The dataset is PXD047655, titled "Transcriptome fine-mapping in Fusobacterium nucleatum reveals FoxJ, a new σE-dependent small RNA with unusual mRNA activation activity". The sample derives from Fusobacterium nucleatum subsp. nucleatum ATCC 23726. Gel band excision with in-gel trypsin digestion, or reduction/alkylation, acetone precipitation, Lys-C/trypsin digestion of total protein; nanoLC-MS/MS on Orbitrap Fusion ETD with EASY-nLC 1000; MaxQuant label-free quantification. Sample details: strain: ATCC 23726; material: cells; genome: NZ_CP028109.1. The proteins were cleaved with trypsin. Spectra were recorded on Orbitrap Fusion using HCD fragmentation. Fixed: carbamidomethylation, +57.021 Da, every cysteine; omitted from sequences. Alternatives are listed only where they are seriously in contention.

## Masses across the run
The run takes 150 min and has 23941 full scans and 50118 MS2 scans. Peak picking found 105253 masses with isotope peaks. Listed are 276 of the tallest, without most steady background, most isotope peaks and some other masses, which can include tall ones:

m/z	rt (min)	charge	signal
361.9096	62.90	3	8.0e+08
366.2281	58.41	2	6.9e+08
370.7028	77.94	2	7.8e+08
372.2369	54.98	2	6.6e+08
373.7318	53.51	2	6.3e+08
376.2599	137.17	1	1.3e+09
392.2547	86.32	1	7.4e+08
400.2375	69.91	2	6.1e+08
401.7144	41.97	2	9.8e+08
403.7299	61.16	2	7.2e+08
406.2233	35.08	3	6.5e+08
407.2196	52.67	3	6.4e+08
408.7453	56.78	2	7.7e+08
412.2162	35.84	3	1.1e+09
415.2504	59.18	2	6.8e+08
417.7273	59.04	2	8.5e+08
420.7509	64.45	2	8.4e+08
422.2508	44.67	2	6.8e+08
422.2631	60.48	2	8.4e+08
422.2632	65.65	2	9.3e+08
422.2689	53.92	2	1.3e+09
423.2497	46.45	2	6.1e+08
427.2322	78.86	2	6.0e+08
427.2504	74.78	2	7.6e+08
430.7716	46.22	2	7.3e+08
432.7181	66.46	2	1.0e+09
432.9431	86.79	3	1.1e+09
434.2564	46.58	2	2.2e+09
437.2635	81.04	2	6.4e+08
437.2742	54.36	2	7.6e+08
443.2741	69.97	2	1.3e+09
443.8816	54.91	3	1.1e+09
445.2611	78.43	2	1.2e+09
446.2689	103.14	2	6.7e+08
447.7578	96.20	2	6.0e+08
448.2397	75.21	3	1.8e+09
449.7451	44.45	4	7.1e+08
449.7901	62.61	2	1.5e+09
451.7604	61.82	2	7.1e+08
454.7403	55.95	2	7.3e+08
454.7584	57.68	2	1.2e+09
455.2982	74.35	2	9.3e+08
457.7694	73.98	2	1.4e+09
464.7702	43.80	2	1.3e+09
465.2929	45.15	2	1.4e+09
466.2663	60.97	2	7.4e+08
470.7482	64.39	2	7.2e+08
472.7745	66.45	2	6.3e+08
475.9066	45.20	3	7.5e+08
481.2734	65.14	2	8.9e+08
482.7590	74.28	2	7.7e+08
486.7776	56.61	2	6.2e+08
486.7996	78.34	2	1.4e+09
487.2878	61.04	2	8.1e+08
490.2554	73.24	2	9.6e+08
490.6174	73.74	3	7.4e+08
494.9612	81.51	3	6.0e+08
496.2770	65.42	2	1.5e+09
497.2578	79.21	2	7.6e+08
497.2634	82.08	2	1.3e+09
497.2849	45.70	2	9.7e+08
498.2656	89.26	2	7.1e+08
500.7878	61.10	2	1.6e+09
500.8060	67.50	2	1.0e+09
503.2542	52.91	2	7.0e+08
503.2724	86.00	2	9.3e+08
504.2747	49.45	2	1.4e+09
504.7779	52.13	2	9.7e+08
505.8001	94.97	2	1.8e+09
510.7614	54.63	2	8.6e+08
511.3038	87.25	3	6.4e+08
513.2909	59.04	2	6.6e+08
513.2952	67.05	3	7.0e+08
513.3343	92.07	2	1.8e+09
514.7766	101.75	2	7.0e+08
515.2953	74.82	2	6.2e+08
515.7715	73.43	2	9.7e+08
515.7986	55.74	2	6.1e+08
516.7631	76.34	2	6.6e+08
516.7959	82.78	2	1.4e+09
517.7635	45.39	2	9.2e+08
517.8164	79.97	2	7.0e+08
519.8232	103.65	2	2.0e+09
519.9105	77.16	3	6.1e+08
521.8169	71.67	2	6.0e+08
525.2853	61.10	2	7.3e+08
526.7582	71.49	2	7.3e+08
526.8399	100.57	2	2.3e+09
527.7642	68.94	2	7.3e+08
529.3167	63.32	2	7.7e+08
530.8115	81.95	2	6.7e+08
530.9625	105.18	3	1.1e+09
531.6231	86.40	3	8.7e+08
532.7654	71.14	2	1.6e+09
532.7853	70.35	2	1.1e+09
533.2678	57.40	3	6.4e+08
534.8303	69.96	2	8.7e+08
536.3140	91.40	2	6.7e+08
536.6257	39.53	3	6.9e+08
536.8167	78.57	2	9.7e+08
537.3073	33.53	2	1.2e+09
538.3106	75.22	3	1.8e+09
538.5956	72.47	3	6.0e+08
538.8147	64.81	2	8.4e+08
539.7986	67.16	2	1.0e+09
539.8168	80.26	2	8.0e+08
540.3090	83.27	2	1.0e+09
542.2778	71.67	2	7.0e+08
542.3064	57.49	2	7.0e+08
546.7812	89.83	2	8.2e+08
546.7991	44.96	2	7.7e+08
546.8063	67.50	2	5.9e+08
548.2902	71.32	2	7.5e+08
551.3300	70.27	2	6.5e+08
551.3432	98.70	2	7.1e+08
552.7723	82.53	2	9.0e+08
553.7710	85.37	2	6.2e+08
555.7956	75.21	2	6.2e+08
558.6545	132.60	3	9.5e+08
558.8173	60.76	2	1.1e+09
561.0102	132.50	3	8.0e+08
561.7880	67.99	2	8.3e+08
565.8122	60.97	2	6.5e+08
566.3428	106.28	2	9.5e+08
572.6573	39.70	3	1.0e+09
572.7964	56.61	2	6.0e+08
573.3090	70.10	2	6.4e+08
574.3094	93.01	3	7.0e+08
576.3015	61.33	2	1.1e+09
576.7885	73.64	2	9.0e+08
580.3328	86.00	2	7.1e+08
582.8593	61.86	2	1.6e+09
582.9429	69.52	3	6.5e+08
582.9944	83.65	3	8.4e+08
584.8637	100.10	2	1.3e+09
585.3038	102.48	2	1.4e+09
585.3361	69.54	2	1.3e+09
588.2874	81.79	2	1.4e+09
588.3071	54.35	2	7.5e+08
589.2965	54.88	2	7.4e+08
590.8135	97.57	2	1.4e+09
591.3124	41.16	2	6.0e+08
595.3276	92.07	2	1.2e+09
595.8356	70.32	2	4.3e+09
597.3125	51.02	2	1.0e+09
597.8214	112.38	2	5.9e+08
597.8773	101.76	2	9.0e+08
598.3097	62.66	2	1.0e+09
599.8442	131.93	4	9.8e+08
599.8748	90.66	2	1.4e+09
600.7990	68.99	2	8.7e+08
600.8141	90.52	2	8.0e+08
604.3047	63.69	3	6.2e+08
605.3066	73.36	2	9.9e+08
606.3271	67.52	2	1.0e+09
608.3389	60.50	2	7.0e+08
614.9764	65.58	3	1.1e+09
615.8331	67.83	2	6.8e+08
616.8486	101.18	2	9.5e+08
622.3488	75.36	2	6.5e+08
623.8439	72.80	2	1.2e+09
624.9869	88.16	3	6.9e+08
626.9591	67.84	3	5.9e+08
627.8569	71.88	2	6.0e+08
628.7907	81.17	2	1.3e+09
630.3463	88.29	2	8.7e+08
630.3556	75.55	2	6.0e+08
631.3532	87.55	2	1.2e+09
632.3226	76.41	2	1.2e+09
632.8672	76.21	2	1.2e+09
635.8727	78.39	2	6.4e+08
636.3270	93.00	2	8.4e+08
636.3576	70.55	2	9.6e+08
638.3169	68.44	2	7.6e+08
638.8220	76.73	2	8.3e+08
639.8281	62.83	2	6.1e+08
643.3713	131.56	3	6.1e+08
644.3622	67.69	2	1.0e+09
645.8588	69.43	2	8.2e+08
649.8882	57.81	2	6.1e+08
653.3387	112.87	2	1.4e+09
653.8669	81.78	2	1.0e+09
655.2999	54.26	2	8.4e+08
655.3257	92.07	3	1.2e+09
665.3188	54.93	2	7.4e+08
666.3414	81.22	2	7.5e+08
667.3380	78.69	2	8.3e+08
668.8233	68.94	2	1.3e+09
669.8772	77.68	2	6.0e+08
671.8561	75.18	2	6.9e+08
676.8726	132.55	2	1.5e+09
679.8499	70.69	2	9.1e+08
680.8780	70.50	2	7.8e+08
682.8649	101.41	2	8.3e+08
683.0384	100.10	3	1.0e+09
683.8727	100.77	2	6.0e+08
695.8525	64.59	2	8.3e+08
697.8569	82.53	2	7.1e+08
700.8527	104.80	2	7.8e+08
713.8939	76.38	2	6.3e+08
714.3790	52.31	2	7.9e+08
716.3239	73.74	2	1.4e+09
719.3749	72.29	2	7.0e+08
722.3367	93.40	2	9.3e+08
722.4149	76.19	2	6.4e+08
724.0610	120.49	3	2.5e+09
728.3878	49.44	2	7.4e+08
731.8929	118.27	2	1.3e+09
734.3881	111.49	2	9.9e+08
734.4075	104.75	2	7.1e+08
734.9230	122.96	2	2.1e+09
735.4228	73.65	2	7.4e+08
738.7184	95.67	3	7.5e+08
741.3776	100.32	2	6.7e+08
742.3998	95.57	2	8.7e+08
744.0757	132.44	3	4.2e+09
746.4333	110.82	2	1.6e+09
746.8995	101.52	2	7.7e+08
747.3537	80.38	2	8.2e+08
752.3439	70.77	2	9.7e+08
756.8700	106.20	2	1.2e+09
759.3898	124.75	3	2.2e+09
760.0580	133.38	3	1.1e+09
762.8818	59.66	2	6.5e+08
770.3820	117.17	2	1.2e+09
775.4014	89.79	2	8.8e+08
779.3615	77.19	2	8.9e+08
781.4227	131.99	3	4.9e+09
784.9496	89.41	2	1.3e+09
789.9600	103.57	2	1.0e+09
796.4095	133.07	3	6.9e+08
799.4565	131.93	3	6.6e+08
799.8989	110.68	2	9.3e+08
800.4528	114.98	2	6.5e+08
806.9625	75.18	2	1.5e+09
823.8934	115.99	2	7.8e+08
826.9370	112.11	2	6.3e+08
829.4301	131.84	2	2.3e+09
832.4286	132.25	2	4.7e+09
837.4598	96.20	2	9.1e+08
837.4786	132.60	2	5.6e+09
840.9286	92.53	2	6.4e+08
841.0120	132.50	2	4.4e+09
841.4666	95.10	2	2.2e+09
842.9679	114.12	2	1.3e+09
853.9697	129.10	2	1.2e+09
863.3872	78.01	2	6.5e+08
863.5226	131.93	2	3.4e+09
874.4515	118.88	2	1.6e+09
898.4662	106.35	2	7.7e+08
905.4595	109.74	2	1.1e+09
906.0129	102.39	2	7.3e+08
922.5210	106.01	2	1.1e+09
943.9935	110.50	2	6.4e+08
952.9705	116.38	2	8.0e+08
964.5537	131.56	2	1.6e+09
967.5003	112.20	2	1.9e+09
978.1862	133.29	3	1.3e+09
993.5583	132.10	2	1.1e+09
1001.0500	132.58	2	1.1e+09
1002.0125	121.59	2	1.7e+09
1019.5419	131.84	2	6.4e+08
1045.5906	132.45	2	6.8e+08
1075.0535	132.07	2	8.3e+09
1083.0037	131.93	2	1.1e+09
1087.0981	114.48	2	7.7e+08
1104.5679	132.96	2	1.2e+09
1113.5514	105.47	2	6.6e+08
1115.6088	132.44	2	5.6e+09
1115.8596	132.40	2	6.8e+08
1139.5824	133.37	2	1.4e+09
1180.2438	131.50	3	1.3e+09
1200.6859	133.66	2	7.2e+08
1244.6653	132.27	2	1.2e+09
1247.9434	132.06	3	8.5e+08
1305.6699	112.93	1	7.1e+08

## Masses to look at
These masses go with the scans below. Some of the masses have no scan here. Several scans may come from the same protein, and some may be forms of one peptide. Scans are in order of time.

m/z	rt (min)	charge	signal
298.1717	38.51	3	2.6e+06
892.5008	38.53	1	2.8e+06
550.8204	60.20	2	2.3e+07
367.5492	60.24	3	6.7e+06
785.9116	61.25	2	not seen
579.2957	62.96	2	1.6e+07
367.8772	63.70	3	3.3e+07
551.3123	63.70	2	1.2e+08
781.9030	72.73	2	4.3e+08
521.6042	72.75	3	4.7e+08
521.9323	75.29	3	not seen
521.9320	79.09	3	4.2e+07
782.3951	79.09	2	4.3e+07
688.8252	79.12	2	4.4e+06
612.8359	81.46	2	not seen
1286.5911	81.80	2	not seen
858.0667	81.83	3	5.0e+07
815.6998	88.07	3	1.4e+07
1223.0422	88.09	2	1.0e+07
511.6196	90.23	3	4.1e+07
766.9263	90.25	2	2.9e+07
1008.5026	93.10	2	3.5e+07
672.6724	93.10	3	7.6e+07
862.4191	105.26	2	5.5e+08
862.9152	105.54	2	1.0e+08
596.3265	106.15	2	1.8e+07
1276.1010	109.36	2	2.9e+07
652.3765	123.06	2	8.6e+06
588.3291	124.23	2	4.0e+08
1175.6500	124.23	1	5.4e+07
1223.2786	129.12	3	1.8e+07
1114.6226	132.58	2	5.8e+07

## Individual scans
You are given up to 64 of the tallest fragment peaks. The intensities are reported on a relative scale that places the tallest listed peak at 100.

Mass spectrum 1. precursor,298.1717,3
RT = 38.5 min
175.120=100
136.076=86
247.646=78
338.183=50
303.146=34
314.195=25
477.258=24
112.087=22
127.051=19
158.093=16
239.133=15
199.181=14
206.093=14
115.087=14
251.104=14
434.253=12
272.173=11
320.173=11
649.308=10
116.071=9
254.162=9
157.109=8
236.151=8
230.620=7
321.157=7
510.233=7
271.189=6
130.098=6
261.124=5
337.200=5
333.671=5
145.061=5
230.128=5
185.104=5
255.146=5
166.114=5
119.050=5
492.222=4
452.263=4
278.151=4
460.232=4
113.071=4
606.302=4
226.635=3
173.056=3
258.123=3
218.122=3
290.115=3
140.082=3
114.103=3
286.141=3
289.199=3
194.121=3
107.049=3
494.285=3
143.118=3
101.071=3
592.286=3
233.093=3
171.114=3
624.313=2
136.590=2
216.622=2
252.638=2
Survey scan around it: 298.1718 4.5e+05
Fragment annotation:
y1 +R 175.120
y2++ +R 166.114
y3 +Y 494.285
y3++ 247.646
y5++ +GD 333.671
y1-H2O 157.109
y1-NH3 158.093
y2-NH3 314.195
y3-NH3 477.258
y3-NH3++ 239.133
y4-NH3 592.286
y5-NH3 649.308
a2 199.181
int. IG-CO 143.118
int. GD-CO 145.061
int. IG 171.114
int. GD 173.056
int. IGD 286.141
int. YR 320.173
int. GDYR 492.222
immonium R-NH3 112.087
immonium Y 136.076
Peptide call: IIGDYRR
Certainty: 98%

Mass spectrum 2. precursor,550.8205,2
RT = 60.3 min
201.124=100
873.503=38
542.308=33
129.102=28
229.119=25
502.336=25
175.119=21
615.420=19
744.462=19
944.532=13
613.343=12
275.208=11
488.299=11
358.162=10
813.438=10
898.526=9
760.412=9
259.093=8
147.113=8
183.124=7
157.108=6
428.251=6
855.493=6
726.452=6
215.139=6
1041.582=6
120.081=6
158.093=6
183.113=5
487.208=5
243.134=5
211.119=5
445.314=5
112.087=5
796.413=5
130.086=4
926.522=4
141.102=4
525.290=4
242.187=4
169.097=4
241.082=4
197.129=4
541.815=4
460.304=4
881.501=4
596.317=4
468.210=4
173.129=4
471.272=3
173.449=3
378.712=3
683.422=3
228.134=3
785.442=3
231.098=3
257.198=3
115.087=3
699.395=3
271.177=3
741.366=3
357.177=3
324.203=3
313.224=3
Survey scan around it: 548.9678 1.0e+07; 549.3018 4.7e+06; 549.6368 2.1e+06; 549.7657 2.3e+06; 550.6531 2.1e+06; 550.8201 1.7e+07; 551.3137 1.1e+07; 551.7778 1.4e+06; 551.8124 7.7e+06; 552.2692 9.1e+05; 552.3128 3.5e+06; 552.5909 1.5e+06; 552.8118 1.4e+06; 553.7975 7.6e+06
Fragment annotation:
y1 +R 175.119
y6 613.343
y7 +F 760.412
y8 +I 873.503
y9 +A 944.532
b4 488.299
b6 +PN 699.395
b7++ +G 378.712
b8 +G 813.438
b9 +L 926.522
y1-H2O 157.108
y1-NH3 158.093
y2-NH3 271.177
y6-NH3 596.317
b2-NH3 211.119
b3-NH3 324.203
b4-NH3 471.272
b8-NH3 796.413
a4 460.304
a8 785.442
a9 898.526
p-H2O++ 541.815
p-NH3++ 542.308
int. GGL 228.134
immonium R-NH3 112.087
immonium F 120.081
Peptide call: RAIFPNGGLR
Certainty: 99%
Another precursor seems to contribute: DLEEIGGLKK (2+, m/z 551.31): y1 147.113, b2 229.119, y2 275.208, b3 358.162, y4 445.314, b4 487.208, y5 502.336, y6 615.420, y7 744.462

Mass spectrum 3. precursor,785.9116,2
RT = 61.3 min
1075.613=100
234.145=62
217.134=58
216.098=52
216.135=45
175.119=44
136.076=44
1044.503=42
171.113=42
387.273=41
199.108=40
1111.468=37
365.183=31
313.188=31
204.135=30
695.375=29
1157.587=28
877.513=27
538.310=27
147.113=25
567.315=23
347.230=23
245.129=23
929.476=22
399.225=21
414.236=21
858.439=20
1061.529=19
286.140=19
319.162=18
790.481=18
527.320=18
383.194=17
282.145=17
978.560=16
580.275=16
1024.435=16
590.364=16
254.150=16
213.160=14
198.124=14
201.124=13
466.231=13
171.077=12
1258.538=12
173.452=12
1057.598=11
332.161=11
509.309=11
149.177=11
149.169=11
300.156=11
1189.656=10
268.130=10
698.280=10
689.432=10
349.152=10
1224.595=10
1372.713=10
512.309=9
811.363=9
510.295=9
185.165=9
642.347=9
Fragment annotation:
y1 +K 147.113
y2 +S 234.145
y3 +I 347.230
y4 +Y 510.295
y5 +G 567.315
y7 +GA 695.375
y8 +Y 858.439
y9 +A 929.476
y10 +D 1044.503
y11 +I 1157.587
y13 +SK 1372.713
b2 +TP 199.108
b3 +S 286.140
b4 +K 414.236
b5 +I 527.320
b6 +D 642.347
b11 1061.529
b12 +Y 1224.595
y2-H2O 216.135
b3-H2O 268.130
b5-H2O 509.309
a2 171.113
int. IDA 300.156
int. PSK 313.188
int. YGAG 349.152
immonium Y 136.076
Peptide call: TPSKIDAYGAGYISK
Certainty: 99%

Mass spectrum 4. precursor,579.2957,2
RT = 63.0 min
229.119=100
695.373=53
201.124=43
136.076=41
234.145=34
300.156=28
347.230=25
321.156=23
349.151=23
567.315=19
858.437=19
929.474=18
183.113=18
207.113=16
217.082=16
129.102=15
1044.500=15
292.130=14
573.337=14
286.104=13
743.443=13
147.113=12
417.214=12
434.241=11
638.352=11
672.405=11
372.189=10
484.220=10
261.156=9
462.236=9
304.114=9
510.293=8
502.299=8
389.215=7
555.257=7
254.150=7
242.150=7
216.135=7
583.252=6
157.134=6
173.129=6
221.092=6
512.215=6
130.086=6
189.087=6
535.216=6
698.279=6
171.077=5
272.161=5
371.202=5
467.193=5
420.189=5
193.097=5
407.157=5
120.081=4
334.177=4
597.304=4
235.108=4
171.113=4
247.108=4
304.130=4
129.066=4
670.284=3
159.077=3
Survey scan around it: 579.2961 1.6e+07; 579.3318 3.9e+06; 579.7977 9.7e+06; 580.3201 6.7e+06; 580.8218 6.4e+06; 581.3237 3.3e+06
Against scan 3, the neutral mass is about 413.23 Da lighter. Shared peaks include scan 3's y2, y3, y4, y5, y7, y8, y9 and y10. Moved by the same mass: that scan's b6 to 229.119 (b2 here).
Fragment annotation:
y1 +K 147.113
y2 +S 234.145
y3 +I 347.230
y4 +Y 510.293
y5 +G 567.315
y6 +A 638.352
y7 +G 695.373
y8 +Y 858.437
y9 +A 929.474
y10 +D 1044.500
b2 +ID 229.119
b3 +A 300.156
y1-H2O 129.102
y1-NH3 130.086
y2-H2O 216.135
a2 201.124
a3 272.161
int. GA 129.066
int. YG-CO 193.097
int. AY-CO 207.113
int. YG 221.092
int. AY 235.108
int. AYG 292.130
int. GYI 334.177
int. YGAG 349.151
int. DAYG 407.157
immonium Y 136.076
Peptide call: IDAYGAGYISK
Certainty: 99%

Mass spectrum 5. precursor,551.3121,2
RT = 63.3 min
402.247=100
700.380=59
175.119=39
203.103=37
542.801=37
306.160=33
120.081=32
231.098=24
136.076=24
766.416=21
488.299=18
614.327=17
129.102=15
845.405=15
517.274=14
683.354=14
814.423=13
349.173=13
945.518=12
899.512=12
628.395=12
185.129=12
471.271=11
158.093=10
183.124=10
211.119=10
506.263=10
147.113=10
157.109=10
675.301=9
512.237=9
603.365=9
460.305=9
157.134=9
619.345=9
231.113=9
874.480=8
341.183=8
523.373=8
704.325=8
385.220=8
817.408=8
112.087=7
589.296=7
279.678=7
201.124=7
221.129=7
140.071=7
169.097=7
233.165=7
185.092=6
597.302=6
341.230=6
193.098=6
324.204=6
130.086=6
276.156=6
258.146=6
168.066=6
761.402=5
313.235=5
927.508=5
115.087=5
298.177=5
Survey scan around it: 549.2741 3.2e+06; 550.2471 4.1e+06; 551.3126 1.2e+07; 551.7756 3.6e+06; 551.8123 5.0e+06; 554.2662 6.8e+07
Against scan 2, this peptide measures about 0.98 Da heavier. Recurring here: scan 2's b4 and y1. Shifted by that mass: scan 2's b6 to 700.380, b8 to 814.423, b9 to 927.508, y6 to 614.327, y7 to 761.402.
Fragment annotation:
y1 +R 175.119
y4 +GGL 402.247
y5 +N(deam) 517.274
y6 +P 614.327
y7 +F 761.402
y8 +I 874.480
y9 +A 945.518
b3 +RAI 341.230
b4 +F 488.299
b6 +PN(deam) 700.380
b8 +GG 814.423
b9 +L 927.508
y1-H2O 157.109
y1-NH3 158.093
y4-NH3 385.220
y6-NH3 597.302
b2-NH3 211.119
b3-NH3 324.204
b4-NH3 471.271
b6-NH3 683.354
a3 313.235
a4 460.305
a9 899.512
p-NH3++ 542.801
int. AI-CO 157.134
int. AI 185.129
immonium R-NH3 112.087
immonium F 120.081
Peptide call: RAIFPN(deam)GGLR
Certainty: 99%

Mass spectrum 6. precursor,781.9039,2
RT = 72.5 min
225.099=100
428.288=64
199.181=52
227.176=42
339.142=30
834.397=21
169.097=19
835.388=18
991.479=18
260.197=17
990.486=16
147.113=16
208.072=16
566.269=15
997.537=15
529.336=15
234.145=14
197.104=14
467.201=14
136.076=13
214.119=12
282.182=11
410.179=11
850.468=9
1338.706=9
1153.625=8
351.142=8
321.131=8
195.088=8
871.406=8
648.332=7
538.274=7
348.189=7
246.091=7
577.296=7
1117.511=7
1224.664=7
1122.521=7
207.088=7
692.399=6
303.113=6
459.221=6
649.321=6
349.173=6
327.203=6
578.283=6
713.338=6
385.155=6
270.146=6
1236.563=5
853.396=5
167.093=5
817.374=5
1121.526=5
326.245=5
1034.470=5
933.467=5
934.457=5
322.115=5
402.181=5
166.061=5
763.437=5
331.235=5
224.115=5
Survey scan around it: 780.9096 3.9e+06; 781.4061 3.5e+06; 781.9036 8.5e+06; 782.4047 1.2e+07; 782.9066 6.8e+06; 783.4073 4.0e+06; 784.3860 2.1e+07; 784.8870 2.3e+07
Fragment annotation:
y1 +K 147.113
y2 +I 260.197
y3 +A 331.235
y4 +P 428.288
y5 +T 529.336
y6 +Y 692.399
y7 +A 763.437
y8 +S 850.468
y9 +F 997.537
y11 +GV 1153.625
y12 +A 1224.664
y13 +N 1338.706
b2 +SH 225.099
b3 +N 339.142
b4 +A 410.179
b5 +G 467.201
b6 +V 566.269
b7 +F 713.338
b9 +SA 871.406
b10 +Y 1034.470
b2-H2O 207.088
b3-H2O 321.131
b3-NH3 322.115
b9-H2O 853.396
b11-H2O 1117.511
a2 197.104
a6 538.274
int. PA 169.097
int. TPA 270.146
int. PAI 282.182
immonium Y 136.076
Peptide call: SHNAGVFSAYTPAIK
Certainty: 99%

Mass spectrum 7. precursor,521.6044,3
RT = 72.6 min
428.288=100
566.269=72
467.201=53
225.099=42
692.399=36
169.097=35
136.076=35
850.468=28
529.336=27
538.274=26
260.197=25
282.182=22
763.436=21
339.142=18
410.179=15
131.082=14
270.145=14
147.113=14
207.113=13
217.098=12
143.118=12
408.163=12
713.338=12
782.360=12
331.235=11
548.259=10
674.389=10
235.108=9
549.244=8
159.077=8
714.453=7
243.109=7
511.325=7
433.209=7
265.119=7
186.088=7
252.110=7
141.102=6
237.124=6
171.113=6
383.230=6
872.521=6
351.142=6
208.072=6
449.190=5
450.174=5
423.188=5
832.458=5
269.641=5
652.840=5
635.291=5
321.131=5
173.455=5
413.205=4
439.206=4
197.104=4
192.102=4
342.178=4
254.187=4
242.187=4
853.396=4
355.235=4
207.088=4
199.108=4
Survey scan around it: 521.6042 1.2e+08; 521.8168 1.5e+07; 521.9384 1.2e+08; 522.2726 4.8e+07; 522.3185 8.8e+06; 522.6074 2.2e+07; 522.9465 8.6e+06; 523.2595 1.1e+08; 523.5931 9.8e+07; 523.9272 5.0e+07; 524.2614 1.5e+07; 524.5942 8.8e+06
Same neutral mass as scan 6, in a different charge state and at about the same time. Recurring here: scan 6's y1, y2, y3, y4, y5, y6, y7 and y8.
Fragment annotation:
y1 +K 147.113
y2 +I 260.197
y3 +A 331.235
y4 +P 428.288
y5 +T 529.336
y6 +Y 692.399
y7 +A 763.436
y8 +S 850.468
b2 +SH 225.099
b3 +N 339.142
b4 +A 410.179
b5 +G 467.201
b6 +V 566.269
b7 +F 713.338
y2-H2O 242.187
y5-H2O 511.325
y6-H2O 674.389
y8-H2O 832.458
b2-H2O 207.088
b3-H2O 321.131
b5-H2O 449.190
b5-NH3 450.174
b6-H2O 548.259
b6-NH3 549.244
b8-H2O 782.360
b9-H2O 853.396
a2 197.104
a5 439.206
a6 538.274
int. SA-CO 131.082
int. PA-CO 141.102
int. SA 159.077
int. PA 169.097
int. TP-CO 171.113
int. NA 186.088
int. TP 199.108
int. FS-CO 207.113
int. FS-H2O 217.098
int. FS 235.108
int. YT-CO 237.124
int. NAG 243.109
int. HN 252.110
int. YT 265.119
int. TPA 270.145
int. PAI 282.182
int. NAGV 342.178
int. TPAI 383.230
int. SAYT 423.188
int. AYTP 433.209
immonium Y 136.076
Peptide call: SHNAGVFSAYTPAIK
Certainty: 99%

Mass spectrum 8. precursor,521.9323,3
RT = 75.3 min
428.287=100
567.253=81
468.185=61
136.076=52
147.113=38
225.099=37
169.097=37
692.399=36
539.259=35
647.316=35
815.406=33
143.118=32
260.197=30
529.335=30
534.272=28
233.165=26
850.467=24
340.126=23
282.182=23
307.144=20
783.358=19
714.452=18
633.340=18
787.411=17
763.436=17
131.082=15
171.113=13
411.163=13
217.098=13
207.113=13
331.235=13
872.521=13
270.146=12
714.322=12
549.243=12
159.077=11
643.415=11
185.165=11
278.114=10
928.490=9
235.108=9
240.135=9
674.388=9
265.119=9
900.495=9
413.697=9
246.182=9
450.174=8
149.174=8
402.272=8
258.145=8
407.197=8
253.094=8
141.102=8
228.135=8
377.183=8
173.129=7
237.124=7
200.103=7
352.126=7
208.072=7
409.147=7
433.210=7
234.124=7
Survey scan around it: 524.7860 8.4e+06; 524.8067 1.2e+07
Compared with scan 6, this peptide measures about 0.98 Da heavier. Shared peaks include scan 6's y1, y2, y3, y4, y5, y6, y7 and y8. Shifted by that mass: that scan's b3 to 340.126, b4 to 411.163, b5 to 468.185, b6 to 567.253, b7 to 714.322.
Fragment annotation:
y1 +K 147.113
y2 +I 260.197
y3 +A 331.235
y4 +P 428.287
y5 +T 529.335
y6 +Y 692.399
y7 +A 763.436
y8 +S 850.467
b2 +SH 225.099
b3 +N(deam) 340.126
b4 +A 411.163
b5 +G 468.185
b6 +V 567.253
b7 +F 714.322
y6-H2O 674.388
b5-H2O 450.174
b6-H2O 549.243
a6 539.259
int. SA-CO 131.082
int. PA-CO 141.102
int. SA 159.077
int. PA 169.097
int. FS-CO 207.113
int. FS-H2O 217.098
int. AGV 228.135
int. FS 235.108
int. YT-CO 237.124
int. HN(deam) 253.094
int. YT 265.119
int. TPA 270.146
int. PAI 282.182
int. AYTP 433.210
immonium Y 136.076
Peptide call: SHN(deam)AGVFSAYTPAIK
Certainty: 99%

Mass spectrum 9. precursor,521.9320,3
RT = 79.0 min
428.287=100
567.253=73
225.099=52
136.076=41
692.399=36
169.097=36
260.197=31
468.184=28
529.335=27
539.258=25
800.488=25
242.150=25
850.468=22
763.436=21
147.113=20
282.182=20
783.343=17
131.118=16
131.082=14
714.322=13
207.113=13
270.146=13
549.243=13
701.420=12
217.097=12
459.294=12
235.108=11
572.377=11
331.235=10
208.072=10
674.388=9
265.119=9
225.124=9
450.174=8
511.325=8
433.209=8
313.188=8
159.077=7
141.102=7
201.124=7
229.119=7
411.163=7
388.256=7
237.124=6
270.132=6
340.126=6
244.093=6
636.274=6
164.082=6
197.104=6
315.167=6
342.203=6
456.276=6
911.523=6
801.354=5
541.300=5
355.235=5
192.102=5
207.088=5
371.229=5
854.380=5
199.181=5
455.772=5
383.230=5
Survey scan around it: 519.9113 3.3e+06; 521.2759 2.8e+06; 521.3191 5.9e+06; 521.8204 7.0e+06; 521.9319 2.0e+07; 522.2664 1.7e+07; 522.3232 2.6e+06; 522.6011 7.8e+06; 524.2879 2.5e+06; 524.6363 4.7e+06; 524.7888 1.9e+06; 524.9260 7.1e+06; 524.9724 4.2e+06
Same precursor as scan 8, but 4 min later. The peaks in common include that scan's y1, y2, y3, y4, y5, y6, y7 and y8.
Fragment annotation:
y1 +K 147.113
y2 +I 260.197
y3 +A 331.235
y4 +P 428.287
y5 +T 529.335
y6 +Y 692.399
y7 +A 763.436
y8 +S 850.468
b2 +SH 225.099
b3 +N(deam) 340.126
b4 +A 411.163
b5 +G 468.184
b6 +V 567.253
b7 +F 714.322
b8 +S 801.354
y5-H2O 511.325
y6-H2O 674.388
b2-H2O 207.088
b5-H2O 450.174
b6-H2O 549.243
b8-H2O 783.343
b9-H2O 854.380
a2 197.104
a6 539.258
int. SA-CO 131.082
int. PA-CO 141.102
int. SA 159.077
int. PA 169.097
int. FS-CO 207.113
int. FS-H2O 217.097
int. FS 235.108
int. YT-CO 237.124
int. N(deam)AG 244.093
int. YT 265.119
int. TPA 270.146
int. PAI 282.182
int. TPAI 383.230
int. AYTP 433.209
immonium Y 136.076
Peptide call: SHN(deam)AGVFSAYTPAIK
Certainty: 99%

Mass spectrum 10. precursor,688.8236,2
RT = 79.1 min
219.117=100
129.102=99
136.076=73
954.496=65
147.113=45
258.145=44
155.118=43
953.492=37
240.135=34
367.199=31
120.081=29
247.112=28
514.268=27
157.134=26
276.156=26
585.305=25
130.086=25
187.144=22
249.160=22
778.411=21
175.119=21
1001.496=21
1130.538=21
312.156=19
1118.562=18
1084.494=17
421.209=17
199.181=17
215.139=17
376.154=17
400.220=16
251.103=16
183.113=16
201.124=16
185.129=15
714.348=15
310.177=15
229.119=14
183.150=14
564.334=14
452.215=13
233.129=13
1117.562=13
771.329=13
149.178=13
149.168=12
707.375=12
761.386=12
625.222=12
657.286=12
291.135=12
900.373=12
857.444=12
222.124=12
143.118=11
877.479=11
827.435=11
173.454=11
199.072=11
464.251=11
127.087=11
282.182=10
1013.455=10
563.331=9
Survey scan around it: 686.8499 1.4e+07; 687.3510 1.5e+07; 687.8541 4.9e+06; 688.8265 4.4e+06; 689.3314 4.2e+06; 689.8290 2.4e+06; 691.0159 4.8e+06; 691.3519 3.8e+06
Fragment annotation:
y1 +K 147.113
y2 +Y 310.177
y3 +G 367.199
y4 +F 514.268
y5 +A 585.305
y6 +E 714.348
y7 +L 827.435
y9 +SS 1001.496
y10 +E 1130.538
b2 +M(ox)V 247.112
b3 +E 376.154
y1-H2O 129.102
y1-NH3 130.086
b2-CH4SO 183.113
b3-CH4SO 312.156
a2 219.117
immonium F 120.081
immonium Y 136.076
Peptide call: M(ox)VESSLEAFGYK
Certainty: 99%

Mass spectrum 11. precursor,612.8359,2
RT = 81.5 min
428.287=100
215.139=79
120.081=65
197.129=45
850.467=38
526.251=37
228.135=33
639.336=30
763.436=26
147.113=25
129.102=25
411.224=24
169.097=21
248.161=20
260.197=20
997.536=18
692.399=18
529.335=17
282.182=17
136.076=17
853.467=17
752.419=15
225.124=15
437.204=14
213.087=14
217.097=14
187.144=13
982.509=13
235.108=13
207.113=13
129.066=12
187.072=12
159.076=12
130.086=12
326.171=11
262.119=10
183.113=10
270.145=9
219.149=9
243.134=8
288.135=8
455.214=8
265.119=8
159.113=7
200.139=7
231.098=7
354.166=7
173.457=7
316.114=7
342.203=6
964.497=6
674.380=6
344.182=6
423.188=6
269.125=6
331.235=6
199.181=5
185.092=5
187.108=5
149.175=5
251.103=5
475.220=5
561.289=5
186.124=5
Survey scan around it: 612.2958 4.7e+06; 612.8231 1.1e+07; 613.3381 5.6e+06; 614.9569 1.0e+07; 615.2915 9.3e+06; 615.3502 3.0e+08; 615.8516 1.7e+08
Against scan 7, this peptide measures about 338.13 Da lighter. Shared peaks include scan 7's y1, y2, y3, y4, y5, y6, y7 and y8. Moved by the same mass: scan 7's b5 to 129.066 (b2 here), b6 to 228.135 (b3 here).
Fragment annotation:
y1 +K 147.113
y2 +I 260.197
y3 +A 331.235
y4 +P 428.287
y5 +T 529.335
y6 +Y 692.399
y7 +A 763.436
y8 +S 850.467
y9 +F 997.536
b2 +AG 129.066
b3 +V 228.135
y1-H2O 129.102
y1-NH3 130.086
a3 200.139
int. TPA 270.145
int. PAI 282.182
int. SAYT 423.188
immonium F 120.081
immonium Y 136.076
Peptide call: AGVFSAYTPAIK
Certainty: 99%

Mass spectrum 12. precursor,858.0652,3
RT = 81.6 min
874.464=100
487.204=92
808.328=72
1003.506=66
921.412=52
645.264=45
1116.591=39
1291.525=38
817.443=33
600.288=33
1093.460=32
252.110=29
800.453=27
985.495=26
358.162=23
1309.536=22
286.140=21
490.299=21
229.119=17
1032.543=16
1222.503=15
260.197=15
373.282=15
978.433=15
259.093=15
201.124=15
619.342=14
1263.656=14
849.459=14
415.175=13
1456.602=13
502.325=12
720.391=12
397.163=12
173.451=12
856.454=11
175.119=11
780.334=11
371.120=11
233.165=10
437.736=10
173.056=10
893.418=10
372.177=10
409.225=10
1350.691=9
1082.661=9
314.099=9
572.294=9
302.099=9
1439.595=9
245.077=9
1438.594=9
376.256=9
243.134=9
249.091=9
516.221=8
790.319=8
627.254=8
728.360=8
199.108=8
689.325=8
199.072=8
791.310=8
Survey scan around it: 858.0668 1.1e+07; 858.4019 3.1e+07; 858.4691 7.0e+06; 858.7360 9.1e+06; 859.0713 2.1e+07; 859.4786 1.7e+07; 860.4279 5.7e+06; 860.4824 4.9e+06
Fragment annotation:
y3 +TKK 376.256
y4 +N 490.299
y5 +E 619.342
y6 +T 720.391
y7 +P 817.443
y7++ 409.225
y8 +G 874.464
y8++ 437.736
y9 +E 1003.506
y10 +L 1116.591
y11 +F 1263.656
y12 +S 1350.691
b2 +HN 252.110
b3 +Y 415.175
b4 +T 516.221
b5 +E 645.264
b6 +Y 808.328
b7 +L 921.412
b8 +G 978.433
b9 +D 1093.460
b10 +E 1222.503
b11 +S 1309.536
b12 +F 1456.602
y8-H2O 856.454
y9-H2O 985.495
b3-H2O 397.163
b5-H2O 627.254
b6-H2O 790.319
b11-H2O 1291.525
b12-H2O 1438.594
a6 780.334
a7 893.418
int. GD 173.056
int. PT 199.108
int. LE 243.134
int. DE 245.077
int. LGD 286.140
int. GDE 302.099
b12-H2O 13C 1439.595
Peptide call: HNYTEYLGDESFLEGPTENTKK
Certainty: 99%

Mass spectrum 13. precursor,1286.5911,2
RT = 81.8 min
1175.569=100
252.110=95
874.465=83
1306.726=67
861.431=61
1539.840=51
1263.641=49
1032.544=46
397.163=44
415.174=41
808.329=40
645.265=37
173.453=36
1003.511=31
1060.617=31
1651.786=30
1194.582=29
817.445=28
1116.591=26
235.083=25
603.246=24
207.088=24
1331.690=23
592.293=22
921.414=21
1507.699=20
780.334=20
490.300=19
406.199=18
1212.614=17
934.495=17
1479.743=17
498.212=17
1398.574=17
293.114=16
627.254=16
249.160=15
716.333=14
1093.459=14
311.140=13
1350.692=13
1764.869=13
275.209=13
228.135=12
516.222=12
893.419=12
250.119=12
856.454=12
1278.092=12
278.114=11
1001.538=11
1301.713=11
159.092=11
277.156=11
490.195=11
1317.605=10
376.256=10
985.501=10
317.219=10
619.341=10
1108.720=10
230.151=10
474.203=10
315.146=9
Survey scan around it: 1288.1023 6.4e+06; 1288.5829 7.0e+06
The same neutral mass as scan 12, in a different charge state and at about the same time. The peaks in common include that scan's y3, y4, y5, y7, y8, y9, y10 and y12.
Fragment annotation:
y2 +KK 275.209
y3 +T 376.256
y4 +N 490.300
y5 +E 619.341
y7 +PT 817.445
y8 +G 874.465
y9 +E 1003.511
y10 +L 1116.591
y12 +SF 1350.692
y13 +E 1479.743
y15 +GD 1651.786
y16 +L 1764.869
b2 +HN 252.110
b3 +Y 415.174
b4 +T 516.222
b5 +E 645.265
b6 +Y 808.329
b7 +L 921.414
b9 +GD 1093.459
y8-H2O 856.454
y9-H2O 985.501
b2-NH3 235.083
b3-H2O 397.163
b4-H2O 498.212
b5-H2O 627.254
a6 780.334
a7 893.419
p-NH3++ 1278.092
int. TK 230.151
int. YL-CO 249.160
int. NY-CO 250.119
int. YL 277.156
int. NY 278.114
int. EY 293.114
int. EYL 406.199
Peptide call: HNYTEYLGDESFLEGPTENTKK
Certainty: 99%

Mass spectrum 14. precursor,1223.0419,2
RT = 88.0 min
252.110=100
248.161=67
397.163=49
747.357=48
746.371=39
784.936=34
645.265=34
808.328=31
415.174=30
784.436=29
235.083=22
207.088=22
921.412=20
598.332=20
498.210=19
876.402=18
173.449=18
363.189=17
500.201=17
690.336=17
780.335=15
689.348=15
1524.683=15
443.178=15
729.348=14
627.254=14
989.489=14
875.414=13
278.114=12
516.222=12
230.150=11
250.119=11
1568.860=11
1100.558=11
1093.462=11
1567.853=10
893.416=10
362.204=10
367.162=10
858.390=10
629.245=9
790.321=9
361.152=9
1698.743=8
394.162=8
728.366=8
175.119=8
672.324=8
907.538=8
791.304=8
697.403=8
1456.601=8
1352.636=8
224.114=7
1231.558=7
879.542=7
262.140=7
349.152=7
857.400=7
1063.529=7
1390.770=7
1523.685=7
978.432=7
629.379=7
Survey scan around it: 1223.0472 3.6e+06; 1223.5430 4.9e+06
Relative to scan 13, the neutral mass is about 127.10 Da lighter. The peaks in common include that scan's b2, b3, b4, b5, b6, b7 and b9. Moved by the same mass: scan 13's y7 to 690.336 (y6 here), y8 to 747.357 (y7 here), y9 to 876.402 (y8 here), y10 to 989.489 (y9 here), y13 to 1352.636 (y12 here).
Fragment annotation:
y2 +TK 248.161
y3 +N(deam) 363.189
y6 +PTE 690.336
y7 +G 747.357
y8 +E 876.402
y9 +L 989.489
y12 +ESF 1352.636
y14 +GD 1524.683
b2 +HN 252.110
b3 +Y 415.174
b4 +T 516.222
b5 +E 645.265
b6 +Y 808.328
b7 +L 921.412
b8 +G 978.432
b9 +D 1093.462
b12 +ESF 1456.601
b14 +LE 1698.743
y2-H2O 230.150
y6-H2O 672.324
y7-H2O 729.348
y8-H2O 858.390
b2-NH3 235.083
b3-H2O 397.163
b4-H2O 498.210
b5-H2O 627.254
b6-H2O 790.321
b6-NH3 791.304
a2 224.114
a6 780.335
a7 893.416
int. NY-CO 250.119
int. NY 278.114
int. YTE 394.162
int. PTEN(deam) 443.178
Peptide call: HNYTEYLGDESFLEGPTEN(deam)TK
Certainty: 98%

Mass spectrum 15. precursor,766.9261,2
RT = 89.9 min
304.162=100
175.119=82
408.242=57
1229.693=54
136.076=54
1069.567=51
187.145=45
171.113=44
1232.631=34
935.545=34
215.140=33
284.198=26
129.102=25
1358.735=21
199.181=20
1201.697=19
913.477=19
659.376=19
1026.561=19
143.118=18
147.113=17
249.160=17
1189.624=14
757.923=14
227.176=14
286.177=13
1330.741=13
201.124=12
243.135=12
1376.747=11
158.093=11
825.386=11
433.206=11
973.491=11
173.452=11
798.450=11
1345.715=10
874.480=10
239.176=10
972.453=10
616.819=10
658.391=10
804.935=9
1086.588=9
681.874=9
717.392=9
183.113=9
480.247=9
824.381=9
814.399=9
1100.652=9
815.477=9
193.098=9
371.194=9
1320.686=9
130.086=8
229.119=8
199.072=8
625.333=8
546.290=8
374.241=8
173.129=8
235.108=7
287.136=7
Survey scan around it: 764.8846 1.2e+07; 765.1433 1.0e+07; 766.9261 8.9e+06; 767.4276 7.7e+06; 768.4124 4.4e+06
Fragment annotation:
y1 +R 175.119
y2 +E 304.162
y3 +E 433.206
y4 +I 546.290
y5 +L 659.376
y6 +R 815.477
y6++ 408.242
y9 +GVD 1086.588
y10++ +Y 625.333
y11++ +L 681.874
y12++ +A 717.392
b2 +VA 171.113
b3 +L 284.198
b8 874.480
b10 +LI 1100.652
b11 +E 1229.693
b12 +E 1358.735
y1-NH3 158.093
y2-NH3 287.136
y6-NH3 798.450
y7-NH3 913.477
y9-NH3 1069.567
y10-NH3 1232.631
y10-NH3++ 616.819
y11-NH3 1345.715
a2 143.118
a11 1201.697
a12 1330.741
p-H2O++ 757.923
int. LI-CO 199.181
int. IE-CO 215.140
int. LI 227.176
int. IE 243.135
immonium Y 136.076
Peptide call: VALYGVDRLIEER
Certainty: 99%

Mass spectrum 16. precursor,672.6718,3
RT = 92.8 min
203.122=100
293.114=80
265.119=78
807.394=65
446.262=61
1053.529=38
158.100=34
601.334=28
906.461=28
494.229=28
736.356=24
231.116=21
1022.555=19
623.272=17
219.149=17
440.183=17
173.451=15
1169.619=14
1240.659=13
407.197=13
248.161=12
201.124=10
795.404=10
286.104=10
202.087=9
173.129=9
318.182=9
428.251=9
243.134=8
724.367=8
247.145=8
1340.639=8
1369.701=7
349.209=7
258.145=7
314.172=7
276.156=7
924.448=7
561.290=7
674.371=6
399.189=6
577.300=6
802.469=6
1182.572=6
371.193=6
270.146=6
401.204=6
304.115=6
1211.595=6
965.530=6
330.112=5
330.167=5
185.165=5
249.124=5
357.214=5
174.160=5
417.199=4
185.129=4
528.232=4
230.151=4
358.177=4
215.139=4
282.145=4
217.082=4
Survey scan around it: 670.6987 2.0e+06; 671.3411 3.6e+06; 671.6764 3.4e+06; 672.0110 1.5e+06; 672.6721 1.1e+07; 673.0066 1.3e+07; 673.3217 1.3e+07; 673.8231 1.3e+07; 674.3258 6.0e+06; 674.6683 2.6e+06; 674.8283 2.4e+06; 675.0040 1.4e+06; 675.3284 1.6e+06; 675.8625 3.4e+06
Fragment annotation:
y2 +TK 248.161
y3 +T 349.209
y4 +P 446.262
y5 +D 561.290
y6 +L 674.371
y7 +K 802.469
y8 +Y 965.530
y9 +G 1022.555
y10 +F 1169.619
y11 +A 1240.659
y12 +E 1369.701
b2 +MV 231.116
y2-H2O 230.151
y4-H2O 428.251
a2 203.122
int. ESS-H2O 286.104
int. ESS 304.115
int. LEA 314.172
int. SLE 330.167
int. KLD 357.214
int. SLEA 401.204
int. ESSL 417.199
Peptide call: MVESSLEAFGYKLDPTTK
Certainty: 99%
Another precursor seems to contribute: YEFVALESMEK (2+, m/z 673.32): y2 276.156, b2 293.114, y3 407.197, b3 440.183, y4 494.229, y5 623.272, y6 736.356, y7 807.394, y8 906.461, y9 1053.529, y10 1182.572

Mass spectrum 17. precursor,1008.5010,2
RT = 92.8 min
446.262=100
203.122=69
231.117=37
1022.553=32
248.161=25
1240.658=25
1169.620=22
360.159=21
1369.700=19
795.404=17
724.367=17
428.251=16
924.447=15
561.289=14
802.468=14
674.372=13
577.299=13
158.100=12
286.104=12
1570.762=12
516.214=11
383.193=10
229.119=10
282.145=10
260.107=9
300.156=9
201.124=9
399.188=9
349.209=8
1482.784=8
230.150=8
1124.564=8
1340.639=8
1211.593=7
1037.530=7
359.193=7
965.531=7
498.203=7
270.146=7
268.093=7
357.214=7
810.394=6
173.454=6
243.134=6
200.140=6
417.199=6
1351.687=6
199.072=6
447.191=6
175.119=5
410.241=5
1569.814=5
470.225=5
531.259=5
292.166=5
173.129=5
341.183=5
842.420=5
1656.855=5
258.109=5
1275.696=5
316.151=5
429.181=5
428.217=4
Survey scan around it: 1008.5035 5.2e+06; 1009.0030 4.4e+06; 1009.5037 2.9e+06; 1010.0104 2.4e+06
Same neutral mass as scan 16, at another charge and at about the same time. Recurring here: that scan's y5, y6, y7, y8, y9, y10, y11 and y12.
Fragment annotation:
y2 +TK 248.161
y3 +T 349.209
y4 +P 446.262
y5 +D 561.289
y6 +L 674.372
y7 +K 802.468
y8 +Y 965.531
y9 +G 1022.553
y10 +F 1169.620
y11 +A 1240.658
y12 +E 1369.700
y13 +L 1482.784
y14 +S 1569.814
y15 +S 1656.855
b2 +MV 231.117
b3 +E 360.159
b4 +S 447.191
b14 1570.762
y2-H2O 230.150
y4-H2O 428.251
y12-H2O 1351.687
b4-H2O 429.181
b5-H2O 516.214
a2 203.122
int. SL-CO 173.129
int. SL 201.124
int. VE 229.119
int. LE 243.134
int. PTT-H2O 282.145
int. YK 292.166
int. PTT 300.156
int. VES 316.151
int. KLD 357.214
int. ESSL 417.199
Peptide call: MVESSLEAFGYKLDPTTK
Certainty: 99%

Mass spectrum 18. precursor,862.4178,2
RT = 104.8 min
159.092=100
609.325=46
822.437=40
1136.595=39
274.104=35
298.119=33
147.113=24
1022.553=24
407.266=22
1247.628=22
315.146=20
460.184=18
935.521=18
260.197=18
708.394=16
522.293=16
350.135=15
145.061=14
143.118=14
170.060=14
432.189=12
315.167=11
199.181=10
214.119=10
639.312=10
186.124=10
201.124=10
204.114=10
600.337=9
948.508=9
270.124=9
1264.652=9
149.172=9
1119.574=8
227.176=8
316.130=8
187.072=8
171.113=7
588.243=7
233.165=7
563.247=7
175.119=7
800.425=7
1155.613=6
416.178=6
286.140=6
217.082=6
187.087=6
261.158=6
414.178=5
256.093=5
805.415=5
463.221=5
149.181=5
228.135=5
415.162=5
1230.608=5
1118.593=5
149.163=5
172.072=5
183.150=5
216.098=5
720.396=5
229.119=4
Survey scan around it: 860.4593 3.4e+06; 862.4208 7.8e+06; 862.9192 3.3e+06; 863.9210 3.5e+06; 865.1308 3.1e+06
Fragment annotation:
y1 +K 147.113
y2 +I 260.197
y3 +F 407.266
y4 +D 522.293
y5 +S 609.325
y6 +V 708.394
y7 +N 822.437
y8 +I 935.521
y9 +S 1022.553
y10 +N 1136.595
y11 +Q 1264.652
b2 +SG 145.061
b3 +E 274.104
b4 +W 460.184
b5 +Q 588.243
y7-NH3 805.415
y10-H2O 1118.593
y10-NH3 1119.574
y11-NH3 1247.628
b3-H2O 256.093
a4 432.189
int. NV-CO 186.124
int. GE 187.072
int. SI 201.124
int. NV 214.119
int. IN 228.135
int. FI-CO 233.165
int. FI 261.158
int. EW-H2O 298.119
int. WQ 315.146
int. NSI 315.167
int. EW 316.130
int. SDF 350.135
int. NVSD 416.178
int. SDFI 463.221
immonium W 159.092
Peptide call: SGEWQNSINVSDFIK
Certainty: 99%

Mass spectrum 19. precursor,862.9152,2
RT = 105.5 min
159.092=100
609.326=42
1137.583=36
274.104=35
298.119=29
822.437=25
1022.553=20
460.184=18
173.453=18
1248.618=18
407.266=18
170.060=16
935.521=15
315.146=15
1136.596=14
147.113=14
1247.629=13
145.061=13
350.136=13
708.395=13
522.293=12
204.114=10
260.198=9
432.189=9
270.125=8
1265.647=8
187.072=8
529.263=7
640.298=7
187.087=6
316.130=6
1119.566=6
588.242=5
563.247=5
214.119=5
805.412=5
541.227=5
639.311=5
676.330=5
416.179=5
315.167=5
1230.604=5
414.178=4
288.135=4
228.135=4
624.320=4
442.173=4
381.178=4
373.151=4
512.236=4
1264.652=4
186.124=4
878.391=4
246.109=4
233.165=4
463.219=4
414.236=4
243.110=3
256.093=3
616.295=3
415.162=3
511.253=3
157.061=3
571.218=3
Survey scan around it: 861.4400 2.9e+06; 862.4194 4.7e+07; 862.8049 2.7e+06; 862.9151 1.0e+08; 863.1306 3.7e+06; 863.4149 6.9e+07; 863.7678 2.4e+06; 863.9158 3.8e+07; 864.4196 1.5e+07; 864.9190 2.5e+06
Compared with scan 18, this peptide measures about 0.99 Da heavier. Shared peaks include that scan's y2, y3, y4, y5, y6, y7, y8 and y9. Moved by the same mass: scan 18's y10 to 1137.583, y11 to 1265.647.
Fragment annotation:
y1 +K 147.113
y2 +I 260.198
y3 +F 407.266
y4 +D 522.293
y5 +S 609.326
y6 +V 708.395
y7 +N 822.437
y8 +I 935.521
y9 +S 1022.553
y10 +N(deam) 1137.583
y11 +Q 1265.647
b2 +SG 145.061
b3 +E 274.104
b4 +W 460.184
b5 +Q 588.242
y7-NH3 805.412
y10-H2O 1119.566
y11-H2O 1247.629
y11-NH3 1248.618
y11-H2O++ 624.320
b3-H2O 256.093
b4-H2O 442.173
b5-NH3 571.218
a3 246.109
a4 432.189
int. NV-CO 186.124
int. GE 187.072
int. NV 214.119
int. IN 228.135
int. EW-CO 288.135
int. EW-H2O 298.119
int. WQ 315.146
int. SIN 315.167
int. EW 316.130
int. SDF 350.136
int. GEW 373.151
int. SINV 414.236
int. NVSD 416.179
int. SDFI 463.219
immonium W 159.092
Peptide call: SGEWQN(deam)SINVSDFIK
Certainty: 90%
Next best: SGEWQNSINVSDFIK at M+1 (5%)
The 1 Da shift has two readings: isotope or deamidation.

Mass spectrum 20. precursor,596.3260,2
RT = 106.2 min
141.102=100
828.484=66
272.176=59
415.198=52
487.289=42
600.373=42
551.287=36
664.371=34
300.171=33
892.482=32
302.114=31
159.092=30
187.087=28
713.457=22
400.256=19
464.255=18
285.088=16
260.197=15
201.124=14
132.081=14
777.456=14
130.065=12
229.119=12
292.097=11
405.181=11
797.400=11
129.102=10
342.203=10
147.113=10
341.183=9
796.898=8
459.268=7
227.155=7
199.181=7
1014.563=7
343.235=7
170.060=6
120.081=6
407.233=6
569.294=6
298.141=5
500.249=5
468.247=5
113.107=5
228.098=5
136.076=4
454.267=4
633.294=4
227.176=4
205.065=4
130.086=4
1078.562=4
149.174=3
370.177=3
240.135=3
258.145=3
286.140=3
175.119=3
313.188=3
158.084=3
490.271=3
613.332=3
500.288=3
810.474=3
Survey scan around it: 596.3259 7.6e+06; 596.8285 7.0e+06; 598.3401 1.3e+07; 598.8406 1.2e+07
Fragment annotation:
y1 +K 147.113
y2 +L 260.197
y3 +M(ox) 407.233
y4 +G 464.255
y5 +S 551.287
y6 +L 664.371
y7 +I 777.456
y8 +D 892.482
y9 +W 1078.562
b2 +LW 300.171
b3 +D 415.198
y1-H2O 129.102
y1-NH3 130.086
y3-CH4SO 343.235
y4-CH4SO 400.256
y5-CH4SO 487.289
y6-CH4SO 600.373
y7-CH4SO 713.457
y8-CH4SO 828.484
y9-CH4SO 1014.563
a2 272.176
int. LSG-H2O 240.135
int. LSG 258.145
int. SGM(ox) 292.097
int. DIL 342.203
int. LSGM(ox) 405.181
immonium W 159.092
Peptide call: LWDILSGM(ox)LK
Certainty: 99%

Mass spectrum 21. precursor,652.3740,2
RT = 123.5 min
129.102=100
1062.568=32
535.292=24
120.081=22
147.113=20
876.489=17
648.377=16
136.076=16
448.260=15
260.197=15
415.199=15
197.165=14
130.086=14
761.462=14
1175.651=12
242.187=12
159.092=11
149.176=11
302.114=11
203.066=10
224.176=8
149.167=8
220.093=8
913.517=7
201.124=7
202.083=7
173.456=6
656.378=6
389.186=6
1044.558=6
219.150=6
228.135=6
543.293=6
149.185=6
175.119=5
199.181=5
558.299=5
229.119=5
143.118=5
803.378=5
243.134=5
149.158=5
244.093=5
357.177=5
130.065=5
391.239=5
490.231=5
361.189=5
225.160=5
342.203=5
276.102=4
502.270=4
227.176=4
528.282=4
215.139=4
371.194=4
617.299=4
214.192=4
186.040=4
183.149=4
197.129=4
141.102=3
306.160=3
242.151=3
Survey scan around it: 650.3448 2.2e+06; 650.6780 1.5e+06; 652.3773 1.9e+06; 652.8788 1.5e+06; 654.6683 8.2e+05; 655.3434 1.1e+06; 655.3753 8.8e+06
Fragment annotation:
y1 +K 147.113
y2 +L 260.197
y3 +M 391.239
y4 +G 448.260
y5 +S 535.292
y6 +L 648.377
y7 +I 761.462
y8 +D 876.489
y9 +W 1062.568
y10 +L 1175.651
b2 +KL 242.187
b4 +WD 543.293
b5 +I 656.378
b8 +LSG 913.517
b9 +M 1044.558
y1-H2O 129.102
y1-NH3 130.086
b2-H2O 224.176
b2-NH3 225.160
a2 214.192
int. SGM 276.102
int. DIL 342.203
int. LSGM 389.186
int. LWD 415.199
int. LWDI 528.282
immonium W 159.092
Peptide call: KLWDILSGMLK
Certainty: 99%

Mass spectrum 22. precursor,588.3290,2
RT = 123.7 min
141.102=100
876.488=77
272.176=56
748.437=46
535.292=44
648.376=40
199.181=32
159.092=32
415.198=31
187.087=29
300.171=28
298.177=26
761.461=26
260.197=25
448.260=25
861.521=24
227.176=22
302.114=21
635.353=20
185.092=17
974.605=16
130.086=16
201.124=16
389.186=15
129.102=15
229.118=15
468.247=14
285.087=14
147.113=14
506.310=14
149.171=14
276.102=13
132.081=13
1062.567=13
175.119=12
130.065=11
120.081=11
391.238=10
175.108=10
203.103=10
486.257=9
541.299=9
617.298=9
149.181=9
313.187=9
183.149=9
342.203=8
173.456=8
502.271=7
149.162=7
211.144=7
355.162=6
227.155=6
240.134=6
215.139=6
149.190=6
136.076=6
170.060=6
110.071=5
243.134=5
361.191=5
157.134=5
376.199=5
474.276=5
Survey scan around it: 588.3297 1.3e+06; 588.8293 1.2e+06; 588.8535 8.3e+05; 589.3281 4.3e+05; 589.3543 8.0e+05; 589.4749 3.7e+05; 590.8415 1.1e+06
Relative to scan 20, this peptide measures about 15.99 Da lighter. Recurring here: scan 20's b2, b3, y1 and y2. Moved by the same mass: that scan's y3 to 391.238, y4 to 448.260, y5 to 535.292, y6 to 648.376, y7 to 761.461.
Fragment annotation:
y1 +K 147.113
y2 +L 260.197
y3 +M 391.238
y4 +G 448.260
y5 +S 535.292
y6 +L 648.376
y7 +I 761.461
y8 +D 876.488
y9 +W 1062.567
b2 +LW 300.171
b3 +D 415.198
y1-H2O 129.102
y1-NH3 130.086
a2 272.176
int. SGM 276.102
int. DIL 342.203
int. LSGM 389.186
immonium W 159.092
Peptide call: LWDILSGMLK
Certainty: 99%

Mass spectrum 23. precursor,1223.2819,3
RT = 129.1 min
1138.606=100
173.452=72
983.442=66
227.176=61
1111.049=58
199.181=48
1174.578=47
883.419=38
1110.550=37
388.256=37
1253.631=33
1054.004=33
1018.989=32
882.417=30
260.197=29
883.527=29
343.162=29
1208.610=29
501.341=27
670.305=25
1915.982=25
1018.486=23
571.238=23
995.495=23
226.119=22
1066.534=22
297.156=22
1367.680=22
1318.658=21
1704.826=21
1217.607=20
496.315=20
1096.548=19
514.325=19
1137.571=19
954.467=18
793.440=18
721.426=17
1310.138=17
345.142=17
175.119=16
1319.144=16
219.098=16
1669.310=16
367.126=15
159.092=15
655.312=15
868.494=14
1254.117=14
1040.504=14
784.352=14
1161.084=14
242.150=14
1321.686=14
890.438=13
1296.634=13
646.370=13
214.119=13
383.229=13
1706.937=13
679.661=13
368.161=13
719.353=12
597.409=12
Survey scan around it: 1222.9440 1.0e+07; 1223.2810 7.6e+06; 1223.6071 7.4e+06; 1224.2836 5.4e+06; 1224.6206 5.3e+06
Fragment annotation:
y2 +IK 260.197
y4 +GA 388.256
y5 +L 501.341
y7 +GY 721.426
y8 +F 868.494
b9 983.442
b19++ 1018.486
b20++ +A 1054.004
b24++ 1319.144
b31++ 1704.826
b24-H2O++ 1310.138
p-NH3+++ 1217.607
int. AAA 214.119
int. LGA 242.150
int. YGF 368.161
immonium W 159.092
b19++ 13C 1018.989
Peptide call: RMAAAYGFDIGRPAETAQEAVQW(ox)TYFGYLGAIK
Certainty: 75%

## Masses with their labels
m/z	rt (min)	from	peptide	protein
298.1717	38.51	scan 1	IIGDYRR	pflB
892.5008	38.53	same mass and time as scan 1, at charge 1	IIGDYRR	pflB
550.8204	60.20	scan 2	RAIFPNGGLR	pflB
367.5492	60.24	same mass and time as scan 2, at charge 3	RAIFPNGGLR	pflB
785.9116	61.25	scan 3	TPSKIDAYGAGYISK	pflB
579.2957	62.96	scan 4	IDAYGAGYISK	pflB
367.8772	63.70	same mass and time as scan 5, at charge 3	RAIFPN(deam)GGLR	pflB
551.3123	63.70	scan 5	RAIFPN(deam)GGLR	pflB
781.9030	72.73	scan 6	SHNAGVFSAYTPAIK	pflB
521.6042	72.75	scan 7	SHNAGVFSAYTPAIK	pflB
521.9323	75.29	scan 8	SHN(deam)AGVFSAYTPAIK	pflB
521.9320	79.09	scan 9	SHN(deam)AGVFSAYTPAIK	pflB
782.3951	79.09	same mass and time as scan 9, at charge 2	SHN(deam)AGVFSAYTPAIK	pflB
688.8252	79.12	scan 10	M(ox)VESSLEAFGYK	pflB
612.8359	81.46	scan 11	AGVFSAYTPAIK	pflB
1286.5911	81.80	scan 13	HNYTEYLGDESFLEGPTENTKK	pflB
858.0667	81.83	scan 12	HNYTEYLGDESFLEGPTENTKK	pflB
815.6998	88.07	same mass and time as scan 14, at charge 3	HNYTEYLGDESFLEGPTEN(deam)TK	pflB
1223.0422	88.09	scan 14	HNYTEYLGDESFLEGPTEN(deam)TK	pflB
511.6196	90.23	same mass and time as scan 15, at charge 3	VALYGVDRLIEER	pflB
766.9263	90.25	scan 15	VALYGVDRLIEER	pflB
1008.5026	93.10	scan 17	MVESSLEAFGYKLDPTTK	pflB
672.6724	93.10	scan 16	MVESSLEAFGYKLDPTTK	pflB
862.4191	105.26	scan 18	SGEWQNSINVSDFIK	pflB
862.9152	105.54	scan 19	SGEWQN(deam)SINVSDFIK	pflB
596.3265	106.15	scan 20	LWDILSGM(ox)LK	pflB
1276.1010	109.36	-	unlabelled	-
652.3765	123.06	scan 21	KLWDILSGMLK	pflB
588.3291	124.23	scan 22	LWDILSGMLK	pflB
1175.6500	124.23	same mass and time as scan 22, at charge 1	LWDILSGMLK	pflB
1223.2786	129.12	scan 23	RMAAAYGFDIGRPAETAQEAVQW(ox)TYFGYLGAIK (uncertain)	a variant or close relative of pflB, if the peptide is right
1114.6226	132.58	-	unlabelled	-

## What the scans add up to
- Scans 1, 2, 3, 4, 5, 6, 7, 8, 9, 10, 11, 12, 13, 14, 15, 16, 17, 18, 19, 20, 21 and 22: 14 peptides of Formate acetyltransferase (pflB, D5RDZ7). These scans cover residues 9-55, 69-83, 99-126, 135-149 and 169-188 of its 743 residues. Scan 23 may belong here too.